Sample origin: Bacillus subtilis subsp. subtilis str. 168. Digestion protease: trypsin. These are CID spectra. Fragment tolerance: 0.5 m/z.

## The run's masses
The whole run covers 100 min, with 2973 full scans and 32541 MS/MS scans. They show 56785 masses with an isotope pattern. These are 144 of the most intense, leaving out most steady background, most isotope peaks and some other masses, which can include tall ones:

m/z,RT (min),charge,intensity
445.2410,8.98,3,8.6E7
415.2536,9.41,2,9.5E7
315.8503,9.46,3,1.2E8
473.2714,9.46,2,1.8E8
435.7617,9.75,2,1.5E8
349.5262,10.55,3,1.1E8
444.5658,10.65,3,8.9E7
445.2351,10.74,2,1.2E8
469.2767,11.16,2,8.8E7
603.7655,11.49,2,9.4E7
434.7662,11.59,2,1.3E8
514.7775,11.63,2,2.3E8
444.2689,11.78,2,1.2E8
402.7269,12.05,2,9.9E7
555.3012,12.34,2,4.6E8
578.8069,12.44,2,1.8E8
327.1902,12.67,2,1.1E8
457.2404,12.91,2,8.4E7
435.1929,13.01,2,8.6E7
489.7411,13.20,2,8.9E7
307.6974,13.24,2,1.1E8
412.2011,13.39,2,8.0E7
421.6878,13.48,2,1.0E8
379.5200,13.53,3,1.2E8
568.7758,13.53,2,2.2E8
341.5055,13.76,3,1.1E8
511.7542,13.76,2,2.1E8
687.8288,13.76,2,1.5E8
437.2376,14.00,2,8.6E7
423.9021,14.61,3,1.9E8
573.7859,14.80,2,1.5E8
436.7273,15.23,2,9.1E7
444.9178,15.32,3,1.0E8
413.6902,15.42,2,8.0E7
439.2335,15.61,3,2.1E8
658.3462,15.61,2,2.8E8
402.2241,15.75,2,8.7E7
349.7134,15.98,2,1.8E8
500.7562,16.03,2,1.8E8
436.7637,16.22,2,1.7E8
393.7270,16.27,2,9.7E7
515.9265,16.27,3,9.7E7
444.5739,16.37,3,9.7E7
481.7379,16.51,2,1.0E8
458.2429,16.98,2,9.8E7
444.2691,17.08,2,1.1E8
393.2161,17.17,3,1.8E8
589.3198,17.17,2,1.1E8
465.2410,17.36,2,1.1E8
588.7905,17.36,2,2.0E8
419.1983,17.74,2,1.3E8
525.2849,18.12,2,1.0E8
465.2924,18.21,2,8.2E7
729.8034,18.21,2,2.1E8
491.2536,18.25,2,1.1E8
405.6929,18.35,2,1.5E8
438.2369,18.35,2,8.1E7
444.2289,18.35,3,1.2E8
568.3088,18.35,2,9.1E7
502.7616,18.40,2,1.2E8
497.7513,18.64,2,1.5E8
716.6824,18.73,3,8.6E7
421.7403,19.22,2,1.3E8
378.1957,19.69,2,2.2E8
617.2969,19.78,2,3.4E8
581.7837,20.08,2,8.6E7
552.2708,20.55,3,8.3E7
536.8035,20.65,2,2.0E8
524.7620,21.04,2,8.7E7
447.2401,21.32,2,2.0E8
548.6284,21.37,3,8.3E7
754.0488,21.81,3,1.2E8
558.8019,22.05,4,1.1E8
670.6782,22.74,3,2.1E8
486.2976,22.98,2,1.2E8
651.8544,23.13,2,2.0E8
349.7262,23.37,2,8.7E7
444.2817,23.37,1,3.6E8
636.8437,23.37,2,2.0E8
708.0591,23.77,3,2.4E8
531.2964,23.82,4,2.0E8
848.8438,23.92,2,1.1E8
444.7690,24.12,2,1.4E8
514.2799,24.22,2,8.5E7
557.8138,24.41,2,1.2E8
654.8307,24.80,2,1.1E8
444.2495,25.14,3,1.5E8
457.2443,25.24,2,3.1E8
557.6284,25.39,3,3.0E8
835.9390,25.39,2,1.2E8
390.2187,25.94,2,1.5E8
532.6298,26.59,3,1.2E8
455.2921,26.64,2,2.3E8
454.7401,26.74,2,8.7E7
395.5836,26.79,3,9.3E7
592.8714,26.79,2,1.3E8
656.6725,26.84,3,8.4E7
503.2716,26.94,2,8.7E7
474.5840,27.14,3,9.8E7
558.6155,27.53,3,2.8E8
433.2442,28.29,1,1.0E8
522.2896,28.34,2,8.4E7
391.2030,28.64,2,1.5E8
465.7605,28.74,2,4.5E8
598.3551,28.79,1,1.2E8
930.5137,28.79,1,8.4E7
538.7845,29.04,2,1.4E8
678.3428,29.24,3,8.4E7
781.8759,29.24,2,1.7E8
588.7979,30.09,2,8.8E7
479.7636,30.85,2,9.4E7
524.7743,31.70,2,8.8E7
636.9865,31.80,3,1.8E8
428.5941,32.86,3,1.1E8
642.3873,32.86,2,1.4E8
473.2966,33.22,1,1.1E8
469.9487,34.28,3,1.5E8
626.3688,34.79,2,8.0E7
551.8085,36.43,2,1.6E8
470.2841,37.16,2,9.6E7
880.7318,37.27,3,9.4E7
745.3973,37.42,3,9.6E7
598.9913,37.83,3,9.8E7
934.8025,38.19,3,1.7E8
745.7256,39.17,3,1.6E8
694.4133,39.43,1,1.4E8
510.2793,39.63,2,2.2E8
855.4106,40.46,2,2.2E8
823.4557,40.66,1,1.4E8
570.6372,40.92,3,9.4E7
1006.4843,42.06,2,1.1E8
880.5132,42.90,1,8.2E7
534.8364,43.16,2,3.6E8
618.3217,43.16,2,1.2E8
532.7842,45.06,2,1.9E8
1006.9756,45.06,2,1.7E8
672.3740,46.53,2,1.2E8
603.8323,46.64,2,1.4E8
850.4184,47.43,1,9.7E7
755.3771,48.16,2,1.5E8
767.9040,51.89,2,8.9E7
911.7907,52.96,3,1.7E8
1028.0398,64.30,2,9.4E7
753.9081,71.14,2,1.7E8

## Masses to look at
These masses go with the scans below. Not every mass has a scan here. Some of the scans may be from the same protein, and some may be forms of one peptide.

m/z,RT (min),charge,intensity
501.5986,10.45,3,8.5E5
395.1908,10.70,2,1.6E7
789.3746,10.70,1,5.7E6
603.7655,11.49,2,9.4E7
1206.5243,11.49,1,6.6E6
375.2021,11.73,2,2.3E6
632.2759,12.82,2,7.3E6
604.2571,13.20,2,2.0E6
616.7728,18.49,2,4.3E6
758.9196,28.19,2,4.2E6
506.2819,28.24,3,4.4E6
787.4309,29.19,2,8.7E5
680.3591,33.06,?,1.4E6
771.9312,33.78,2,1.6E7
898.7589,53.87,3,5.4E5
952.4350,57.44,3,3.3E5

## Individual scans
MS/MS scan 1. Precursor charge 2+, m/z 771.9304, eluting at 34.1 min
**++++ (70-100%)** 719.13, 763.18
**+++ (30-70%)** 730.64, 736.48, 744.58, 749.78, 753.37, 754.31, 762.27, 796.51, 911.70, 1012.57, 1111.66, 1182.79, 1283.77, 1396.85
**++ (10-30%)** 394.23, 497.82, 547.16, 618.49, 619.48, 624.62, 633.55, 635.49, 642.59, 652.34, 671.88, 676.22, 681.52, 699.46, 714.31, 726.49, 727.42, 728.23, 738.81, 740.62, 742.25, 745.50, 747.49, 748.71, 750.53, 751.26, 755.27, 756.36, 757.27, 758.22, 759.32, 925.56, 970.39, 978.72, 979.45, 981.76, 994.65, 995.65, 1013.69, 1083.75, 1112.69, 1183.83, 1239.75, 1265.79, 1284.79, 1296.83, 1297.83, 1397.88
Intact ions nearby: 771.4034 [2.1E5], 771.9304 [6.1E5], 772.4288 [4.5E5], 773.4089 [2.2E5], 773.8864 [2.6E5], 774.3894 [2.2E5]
Top hit: [Delta:H(2)C(2)]-GGASLLRDESVATLK (prob. 0.60)
Source protein: Hydroxymethylpyrimidine/phosphomethylpyrimidine kinase (thiD, O31620), if the peptide is right
Fragment matches: 763.18 [parent-H2O^2], 1111.66 [b11], 1396.85 [b14], 730.64 [y14^2], 1012.57 [b10], 1182.79 [b12], 1283.77 [b13], 796.51 [b8], 994.65 [b10-H2O], 925.56 [b9], 1183.83 [b12 13C], 747.49 [y7], 1284.79 [b13 13C], 1397.88 [b14 13C], 1112.69 [b11 13C], 1265.79 [b13-H2O], 1013.69 [b10 13C], 681.52 [b7], 642.59 [b13^2], 394.23 [b5-H2O], 618.49 [y6], 995.65 [b10-H2O 13C]

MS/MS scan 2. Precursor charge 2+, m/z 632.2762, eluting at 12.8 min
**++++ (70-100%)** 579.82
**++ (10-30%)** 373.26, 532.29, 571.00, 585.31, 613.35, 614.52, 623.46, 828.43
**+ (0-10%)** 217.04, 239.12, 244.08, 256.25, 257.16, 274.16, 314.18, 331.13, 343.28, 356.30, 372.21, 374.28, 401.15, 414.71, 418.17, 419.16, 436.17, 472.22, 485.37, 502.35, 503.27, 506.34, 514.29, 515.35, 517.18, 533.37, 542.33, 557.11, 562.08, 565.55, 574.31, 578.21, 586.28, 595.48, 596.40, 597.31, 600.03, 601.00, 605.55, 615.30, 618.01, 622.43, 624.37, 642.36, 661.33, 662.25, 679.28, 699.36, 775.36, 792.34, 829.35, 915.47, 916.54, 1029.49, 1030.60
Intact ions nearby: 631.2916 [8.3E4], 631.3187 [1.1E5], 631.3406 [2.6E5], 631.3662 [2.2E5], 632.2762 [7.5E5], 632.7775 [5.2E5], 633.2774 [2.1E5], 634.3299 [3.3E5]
Top hit: [Carbamidomethyl]-REEIGGESNES (prob. 0.40); else RE[Carbamidomethyl]EIGGESNES (prob. 0.20); else REE[Carbamidomethyl]IGGESNES (prob. 0.10)
The doubt is over which residue is modified.
Source protein: Large ribosomal subunit protein uL16 (rplP, P14577), if the peptide is right
Fragment matches (top candidate): 579.82 [b10^2], 828.43 [b7], 623.46 [parent-H2O^2], 585.31 [b4], 571.00 [b10-H2O^2], 915.47 [b8], 679.28 [y7], 1029.49 [b9], 472.22 [b3], 642.36 [b5], 436.17 [y4], 331.13 [y3-H2O], 792.34 [y8], 419.16 [y4-NH3], 699.36 [b6], 829.35 [b7 13C], 662.25 [y7-NH3], 586.28 [b4 13C], 1030.60 [b9 13C], 916.54 [b8 13C]

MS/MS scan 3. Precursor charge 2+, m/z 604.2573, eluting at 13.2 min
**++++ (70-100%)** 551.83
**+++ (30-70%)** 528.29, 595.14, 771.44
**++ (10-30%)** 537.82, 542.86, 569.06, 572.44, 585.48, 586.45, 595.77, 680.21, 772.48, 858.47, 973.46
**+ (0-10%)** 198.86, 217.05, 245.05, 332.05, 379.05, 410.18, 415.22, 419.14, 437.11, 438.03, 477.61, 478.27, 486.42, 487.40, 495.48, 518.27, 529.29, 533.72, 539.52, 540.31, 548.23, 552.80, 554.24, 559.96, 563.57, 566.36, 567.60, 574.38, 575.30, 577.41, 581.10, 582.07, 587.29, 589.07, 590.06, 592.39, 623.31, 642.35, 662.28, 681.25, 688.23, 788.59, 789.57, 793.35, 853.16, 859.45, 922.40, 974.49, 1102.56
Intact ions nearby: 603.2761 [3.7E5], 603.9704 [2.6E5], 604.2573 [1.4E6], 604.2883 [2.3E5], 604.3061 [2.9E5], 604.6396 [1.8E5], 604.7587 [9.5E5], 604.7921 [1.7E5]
Top hit: REEIGGESN[Deamidated]ES (prob. 0.95)
Source protein: Large ribosomal subunit protein uL16 (rplP, P14577)
Fragment matches: 551.83 [b10^2], 595.14 [parent-H2O^2], 771.44 [b7], 528.29 [b4], 542.86 [b10-H2O^2], 680.21 [y7], 973.46 [b9], 858.47 [b8], 772.48 [b7 13C], 585.48 [b5], 332.05 [y3-H2O], 437.11 [y4], 487.40 [b9^2], 415.22 [b3], 529.29 [b4 13C], 974.49 [b9 13C], 793.35 [y8], 1102.56 [b10], 642.35 [b6], 859.45 [b8 13C], 662.28 [y7-H2O], 419.14 [y4-H2O], 681.25 [y7 13C], 217.05 [y2-H2O], 623.31 [y6], 566.36 [y5], 438.03 [y4 13C], 548.23 [y5-H2O], 922.40 [y9]

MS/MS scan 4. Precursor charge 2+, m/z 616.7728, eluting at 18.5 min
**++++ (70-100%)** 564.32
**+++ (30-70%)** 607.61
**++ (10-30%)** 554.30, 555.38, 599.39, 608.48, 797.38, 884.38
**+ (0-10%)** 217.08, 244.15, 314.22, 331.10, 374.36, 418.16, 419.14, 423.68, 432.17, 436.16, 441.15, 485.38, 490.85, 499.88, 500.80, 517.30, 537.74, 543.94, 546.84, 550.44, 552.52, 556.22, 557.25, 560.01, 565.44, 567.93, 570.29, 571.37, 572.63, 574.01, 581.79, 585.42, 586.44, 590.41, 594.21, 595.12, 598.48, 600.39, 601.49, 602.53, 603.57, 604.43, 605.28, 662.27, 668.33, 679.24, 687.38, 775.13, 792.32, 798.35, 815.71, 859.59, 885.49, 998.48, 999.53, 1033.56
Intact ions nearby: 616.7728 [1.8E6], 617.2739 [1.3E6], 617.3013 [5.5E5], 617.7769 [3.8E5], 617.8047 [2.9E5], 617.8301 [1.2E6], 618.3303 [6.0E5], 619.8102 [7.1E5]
Top hit: [Delta:H(2)C(2)]-REEIGGESNES (prob. 0.80)
Source protein: Large ribosomal subunit protein uL16 (rplP, P14577), if the peptide is right
Fragment matches: 564.32 [b10^2], 607.61 [parent-H2O^2], 797.38 [b7], 554.30 [b4], 884.38 [b8], 998.48 [b9], 441.15 [b3], 798.35 [b7 13C], 679.24 [y7], 436.16 [y4], 792.32 [y8], 331.10 [y3-H2O], 419.14 [y4-NH3], 594.21 [b5-NH3], 662.27 [y7-NH3], 605.28 [y6-NH3], 668.33 [b6], 999.53 [b9 13C], 885.49 [b8 13C], 418.16 [y4-H2O]

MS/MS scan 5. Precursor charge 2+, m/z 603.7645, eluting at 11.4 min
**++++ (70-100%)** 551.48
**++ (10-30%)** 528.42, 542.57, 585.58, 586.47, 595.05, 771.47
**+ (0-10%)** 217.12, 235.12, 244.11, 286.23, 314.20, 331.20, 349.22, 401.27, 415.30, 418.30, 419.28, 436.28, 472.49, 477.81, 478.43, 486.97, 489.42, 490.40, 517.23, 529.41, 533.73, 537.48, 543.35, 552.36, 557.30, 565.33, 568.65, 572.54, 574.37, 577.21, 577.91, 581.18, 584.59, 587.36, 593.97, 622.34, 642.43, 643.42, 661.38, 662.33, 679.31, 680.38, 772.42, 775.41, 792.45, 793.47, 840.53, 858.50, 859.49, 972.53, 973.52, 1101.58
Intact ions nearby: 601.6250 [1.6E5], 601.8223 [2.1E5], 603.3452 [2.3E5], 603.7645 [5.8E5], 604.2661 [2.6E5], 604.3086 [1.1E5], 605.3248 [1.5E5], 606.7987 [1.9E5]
Relative to scan 3, the neutral mass is about 0.99 Da lighter. The peaks in common include scan 3's b3, b4, b5, b6, b7, b8, b9^2 and b10^2.
Top hit: REEIGGESNES (prob. 0.99)
Source protein: Large ribosomal subunit protein uL16 (rplP, P14577)
Fragment matches: 551.48 [b10^2], 771.47 [b7], 528.42 [b4], 585.58 [b5], 542.57 [b10-H2O^2], 595.05 [parent-H2O^2], 972.53 [b9], 858.50 [b8], 679.31 [y7], 772.42 [b7 13C], 415.30 [b3], 436.28 [y4], 529.41 [b4 13C], 331.20 [y3-H2O], 662.33 [y7-NH3], 792.45 [y8], 642.43 [b6], 486.97 [b9^2], 419.28 [y4-NH3], 973.52 [b9 13C], 859.49 [b8 13C], 217.12 [y2-H2O], 418.30 [y4-H2O], 680.38 [y7 13C], 793.47 [y8 13C], 643.42 [b6 13C]

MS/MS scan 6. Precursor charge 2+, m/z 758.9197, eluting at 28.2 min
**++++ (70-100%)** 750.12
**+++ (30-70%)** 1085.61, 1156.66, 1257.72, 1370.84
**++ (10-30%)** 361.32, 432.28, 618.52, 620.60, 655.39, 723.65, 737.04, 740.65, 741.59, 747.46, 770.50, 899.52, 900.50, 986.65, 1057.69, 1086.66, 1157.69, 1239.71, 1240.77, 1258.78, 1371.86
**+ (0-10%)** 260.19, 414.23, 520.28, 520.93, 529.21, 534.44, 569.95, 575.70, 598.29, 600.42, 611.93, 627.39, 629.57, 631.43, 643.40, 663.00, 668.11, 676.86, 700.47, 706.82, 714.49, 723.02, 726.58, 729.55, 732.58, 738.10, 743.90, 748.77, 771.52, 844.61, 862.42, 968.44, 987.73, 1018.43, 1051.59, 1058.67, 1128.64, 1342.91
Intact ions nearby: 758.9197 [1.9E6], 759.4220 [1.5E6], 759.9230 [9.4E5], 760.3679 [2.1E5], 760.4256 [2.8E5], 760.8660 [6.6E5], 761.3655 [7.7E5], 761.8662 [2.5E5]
Top hit: GGASLLRDESVATLK (prob. 0.99)
Source protein: Hydroxymethylpyrimidine/phosphomethylpyrimidine kinase (thiD, O31620)
Fragment matches: 750.12 [parent-H2O^2], 1257.72 [b13], 1085.61 [b11], 1370.84 [b14], 1156.66 [b12], 899.52 [b9], 1239.71 [b13-H2O], 1371.86 [b14 13C], 770.50 [b8], 747.46 [y7], 1157.69 [b12 13C], 1240.77 [b13-H2O 13C], 1258.78 [b13 13C], 655.39 [b7], 361.32 [y3], 1086.66 [b11 13C], 618.52 [y6], 432.28 [y4], 986.65 [b10], 900.50 [b9 13C], 771.52 [b8 13C], 862.42 [y8], 629.57 [b13^2], 627.39 [a7], 414.23 [y4-H2O], 260.19 [y2], 987.73 [b10 13C], 729.55 [y7-H2O], 844.61 [y8-H2O], 1128.64 [a12], 600.42 [y6-H2O]

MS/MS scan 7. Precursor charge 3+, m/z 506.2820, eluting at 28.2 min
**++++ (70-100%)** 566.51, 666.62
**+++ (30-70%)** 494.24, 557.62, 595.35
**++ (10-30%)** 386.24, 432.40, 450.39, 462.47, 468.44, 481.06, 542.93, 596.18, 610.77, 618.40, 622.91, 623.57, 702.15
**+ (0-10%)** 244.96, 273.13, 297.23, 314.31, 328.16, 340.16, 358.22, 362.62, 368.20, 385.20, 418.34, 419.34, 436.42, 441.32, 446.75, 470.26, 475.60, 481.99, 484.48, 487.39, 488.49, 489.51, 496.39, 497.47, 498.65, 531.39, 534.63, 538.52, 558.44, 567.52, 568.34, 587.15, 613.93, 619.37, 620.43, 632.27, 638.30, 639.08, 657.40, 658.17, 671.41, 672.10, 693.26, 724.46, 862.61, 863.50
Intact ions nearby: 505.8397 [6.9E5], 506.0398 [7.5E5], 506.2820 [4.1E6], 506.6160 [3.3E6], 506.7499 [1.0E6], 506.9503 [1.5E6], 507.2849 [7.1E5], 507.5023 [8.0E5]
The same neutral mass as scan 6, in a different charge state and at about the same time. Recurring here: scan 6's y4, y6 and y8.
Top hit: GGASLLRDESVATLK (prob. 0.99)
Source protein: Hydroxymethylpyrimidine/phosphomethylpyrimidine kinase (thiD, O31620)
Fragment matches: 566.51 [y10^2], 666.62 [y12^2], 557.62 [y10-H2O^2], 494.24 [b10^2], 622.91 [y11^2], 702.15 [y13^2], 468.44 [y13^3], 386.24 [b5], 618.40 [y6], 450.39 [b9^2], 432.40 [y4], 368.20 [b5-H2O], 531.39 [y5], 619.37 [y6 13C], 862.61 [y8], 273.13 [b4]

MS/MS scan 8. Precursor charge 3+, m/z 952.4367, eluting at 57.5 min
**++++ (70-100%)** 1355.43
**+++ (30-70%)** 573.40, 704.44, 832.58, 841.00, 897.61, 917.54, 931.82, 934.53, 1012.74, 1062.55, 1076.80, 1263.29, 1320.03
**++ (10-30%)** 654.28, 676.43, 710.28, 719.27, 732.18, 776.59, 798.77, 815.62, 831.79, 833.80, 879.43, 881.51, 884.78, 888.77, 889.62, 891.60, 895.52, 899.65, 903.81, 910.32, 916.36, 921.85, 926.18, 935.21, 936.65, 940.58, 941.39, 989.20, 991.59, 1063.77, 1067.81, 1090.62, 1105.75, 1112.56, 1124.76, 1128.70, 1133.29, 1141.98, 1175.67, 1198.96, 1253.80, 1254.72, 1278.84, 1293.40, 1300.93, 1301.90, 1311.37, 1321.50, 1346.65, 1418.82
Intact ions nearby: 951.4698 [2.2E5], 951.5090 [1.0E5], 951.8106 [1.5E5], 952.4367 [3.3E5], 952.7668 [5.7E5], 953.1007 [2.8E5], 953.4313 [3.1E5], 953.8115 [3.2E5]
Top hit: C[Carbamidomethyl]RN[Deamidated]DEPYTTDAINEITEQMNQLAK (prob. 0.60); else C[Carbamidomethyl]R[Deamidated]NDEPYTTDAINEITEQMNQLAK (prob. 0.30)
The doubt is over which residue is modified.
Source protein: Uncharacterized protein YpbS (ypbS, P54160)
Fragment matches (top candidate): 1355.43 [b23^2], 1062.55 [y9], 1076.80 [b18^2], 1263.29 [b21^2], 1320.03 [b22^2], 704.44 [y6], 897.61 [b15^2], 841.00 [b14^2], 832.58 [y7], 573.40 [y5], 1012.74 [b17^2], 1141.98 [b19^2], 1090.62 [y19^2], 1175.67 [y10], 1418.82 [y12], 676.43 [b5], 910.32 [y16^2], 719.27 [b12^2], 776.59 [b13^2]

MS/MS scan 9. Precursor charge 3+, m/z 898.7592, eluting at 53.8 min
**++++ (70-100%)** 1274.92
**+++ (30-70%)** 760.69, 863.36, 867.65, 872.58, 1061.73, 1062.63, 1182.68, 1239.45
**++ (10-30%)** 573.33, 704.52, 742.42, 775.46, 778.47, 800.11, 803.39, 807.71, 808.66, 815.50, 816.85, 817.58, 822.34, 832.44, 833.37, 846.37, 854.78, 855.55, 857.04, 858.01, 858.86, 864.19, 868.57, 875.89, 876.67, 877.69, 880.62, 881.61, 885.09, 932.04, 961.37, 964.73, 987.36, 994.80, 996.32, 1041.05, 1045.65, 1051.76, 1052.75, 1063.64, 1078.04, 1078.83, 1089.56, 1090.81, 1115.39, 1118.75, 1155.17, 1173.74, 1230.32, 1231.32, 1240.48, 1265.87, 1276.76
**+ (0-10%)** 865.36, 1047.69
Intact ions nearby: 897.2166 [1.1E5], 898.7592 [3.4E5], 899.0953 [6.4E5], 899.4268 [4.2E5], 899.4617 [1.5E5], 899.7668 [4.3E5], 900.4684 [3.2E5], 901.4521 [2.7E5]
Top hit: RNDEPYTTDAINEITEQMNQLAK (prob. 0.99)
Source protein: Uncharacterized protein YpbS (ypbS, P54160)
Fragment matches: 1274.92 [b22^2], 1062.63 [y9], 760.69 [b13^2], 867.65 [b15^2], 1061.73 [b18^2], 1182.68 [b20^2], 1239.45 [b21^2], 573.33 [y5], 816.85 [b14^2], 832.44 [y7], 961.37 [y8], 996.32 [b17^2], 1118.75 [b19^2], 704.52 [y6], 833.37 [y7 13C], 1276.76 [b11], 775.46 [b6], 1063.64 [y9 13C], 815.50 [y7-NH3], 1155.17 [y20^2], 932.04 [b16^2]

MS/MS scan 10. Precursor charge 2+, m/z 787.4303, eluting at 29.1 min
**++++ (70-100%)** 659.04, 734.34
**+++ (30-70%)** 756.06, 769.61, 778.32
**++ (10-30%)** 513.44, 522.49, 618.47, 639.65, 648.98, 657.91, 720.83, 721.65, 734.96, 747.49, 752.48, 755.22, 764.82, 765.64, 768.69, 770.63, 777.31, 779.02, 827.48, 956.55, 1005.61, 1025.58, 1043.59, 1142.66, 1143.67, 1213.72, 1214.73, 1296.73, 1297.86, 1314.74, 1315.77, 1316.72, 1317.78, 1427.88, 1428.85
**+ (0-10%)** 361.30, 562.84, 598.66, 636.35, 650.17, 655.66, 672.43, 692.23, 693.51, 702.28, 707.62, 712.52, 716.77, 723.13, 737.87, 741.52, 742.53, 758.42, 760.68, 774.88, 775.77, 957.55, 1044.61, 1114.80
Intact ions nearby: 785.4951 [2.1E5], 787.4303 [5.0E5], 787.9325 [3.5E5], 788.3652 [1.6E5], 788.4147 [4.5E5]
Against scan 6, this peptide measures about 57.02 Da heavier. Shared peaks include scan 6's y3, y6 and y7. Shifted by that mass: that scan's b7 to 712.52, b8 to 827.48, b9 to 956.55, b10 to 1043.59, b11 to 1142.66.
Top hit: [Carbamidomethyl]-GGASLLRDESVATLK (prob. 0.60)
Source protein: Hydroxymethylpyrimidine/phosphomethylpyrimidine kinase (thiD, O31620), if the peptide is right
Fragment matches: 778.32 [parent-H2O^2], 1142.66 [b11], 956.55 [b9], 1314.74 [b13], 1213.72 [b12], 1043.59 [b10], 1427.88 [b14], 827.48 [b8], 513.44 [y5-H2O], 1214.73 [b12 13C], 747.49 [y7], 1428.85 [b14 13C], 1296.73 [b13-H2O], 1143.67 [b11 13C], 1025.58 [b10-H2O], 1315.77 [b13 13C], 618.47 [y6], 522.49 [b10^2], 1297.86 [b13-H2O 13C], 712.52 [b7], 361.30 [y3], 957.55 [b9 13C], 562.84 [b11-H2O^2], 1114.80 [y10-NH3], 1044.61 [b10 13C]

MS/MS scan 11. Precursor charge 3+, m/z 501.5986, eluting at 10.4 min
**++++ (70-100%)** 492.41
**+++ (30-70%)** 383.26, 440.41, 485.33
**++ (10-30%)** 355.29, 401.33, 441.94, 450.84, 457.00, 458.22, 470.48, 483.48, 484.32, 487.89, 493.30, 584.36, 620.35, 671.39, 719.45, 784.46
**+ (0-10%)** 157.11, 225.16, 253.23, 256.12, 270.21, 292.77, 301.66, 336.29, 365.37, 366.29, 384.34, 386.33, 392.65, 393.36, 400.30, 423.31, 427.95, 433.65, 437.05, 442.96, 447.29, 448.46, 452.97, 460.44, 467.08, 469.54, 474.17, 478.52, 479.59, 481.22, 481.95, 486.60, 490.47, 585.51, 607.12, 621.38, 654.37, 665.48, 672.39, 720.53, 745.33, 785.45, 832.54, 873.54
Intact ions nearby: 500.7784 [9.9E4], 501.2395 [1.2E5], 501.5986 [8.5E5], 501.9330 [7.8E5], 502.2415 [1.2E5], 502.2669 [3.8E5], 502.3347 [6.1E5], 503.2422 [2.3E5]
Top hit: unassigned

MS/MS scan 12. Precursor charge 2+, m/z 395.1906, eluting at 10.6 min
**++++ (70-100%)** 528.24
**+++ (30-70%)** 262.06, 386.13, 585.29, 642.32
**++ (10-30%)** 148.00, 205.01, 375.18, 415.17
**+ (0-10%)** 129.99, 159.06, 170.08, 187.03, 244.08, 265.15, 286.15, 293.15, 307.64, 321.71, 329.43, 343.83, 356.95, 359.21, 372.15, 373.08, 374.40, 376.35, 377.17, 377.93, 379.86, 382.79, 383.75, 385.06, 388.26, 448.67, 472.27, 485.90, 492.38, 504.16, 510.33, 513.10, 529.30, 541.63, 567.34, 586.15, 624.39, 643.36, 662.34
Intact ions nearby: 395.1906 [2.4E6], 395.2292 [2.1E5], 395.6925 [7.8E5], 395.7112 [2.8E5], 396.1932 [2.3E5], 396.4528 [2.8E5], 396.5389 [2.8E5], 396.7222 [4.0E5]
Compared with scan 5, this peptide measures about 417.15 Da lighter. Recurring here: scan 5's b3, b4, b5 and b6. Shifted by that mass: scan 5's y7 to 262.06 (y3 here), y8 to 375.18 (y4 here).
Top hit: REEIGGE (prob. 0.99)
Source protein: Large ribosomal subunit protein uL16 (rplP, P14577)
Fragment matches: 528.24 [b4], 642.32 [b6], 585.29 [b5], 386.13 [parent-H2O^2], 262.06 [y3], 148.00 [y1], 205.01 [y2], 415.17 [b3], 375.18 [y4], 244.08 [y3-H2O], 187.03 [y2-H2O], 321.71 [b6^2], 129.99 [y1-H2O], 286.15 [b2], 376.35 [y4 13C], 643.36 [b6 13C], 586.15 [b5 13C], 529.30 [b4 13C]

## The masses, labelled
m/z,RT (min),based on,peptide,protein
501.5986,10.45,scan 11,unassigned,-
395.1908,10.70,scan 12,REEIGGE,rplP
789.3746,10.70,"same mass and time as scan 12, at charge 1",REEIGGE,rplP
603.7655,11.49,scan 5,REEIGGESNES,rplP
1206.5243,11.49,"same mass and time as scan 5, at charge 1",REEIGGESNES,rplP
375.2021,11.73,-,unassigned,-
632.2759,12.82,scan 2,[Carbamidomethyl]-REEIGGESNES (only a guess),"rplP, if the peptide is right"
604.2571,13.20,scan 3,REEIGGESN[Deamidated]ES,rplP
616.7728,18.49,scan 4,[Delta:H(2)C(2)]-REEIGGESNES (uncertain),"rplP, if the peptide is right"
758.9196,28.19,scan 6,GGASLLRDESVATLK,thiD
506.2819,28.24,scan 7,GGASLLRDESVATLK,thiD
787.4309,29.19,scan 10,[Carbamidomethyl]-GGASLLRDESVATLK (uncertain),"thiD, if the peptide is right"
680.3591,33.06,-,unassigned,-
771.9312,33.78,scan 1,[Delta:H(2)C(2)]-GGASLLRDESVATLK (uncertain),"thiD, if the peptide is right"
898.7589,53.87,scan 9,RNDEPYTTDAINEITEQMNQLAK,ypbS
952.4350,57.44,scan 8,C[Carbamidomethyl]RN[Deamidated]DEPYTTDAINEITEQMNQLAK (site uncertain),ypbS

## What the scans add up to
- Scans 3, 5 and 12: 2 peptides of Large ribosomal subunit protein uL16 (rplP, P14577). These scans cover residues 134-144 of its 144 residues. Scans 2 and 4 may belong here too.
- Scans 8 and 9: 2 peptides of Uncharacterized protein YpbS (ypbS, P54160). These scans cover residues 40-63 of its 85 residues.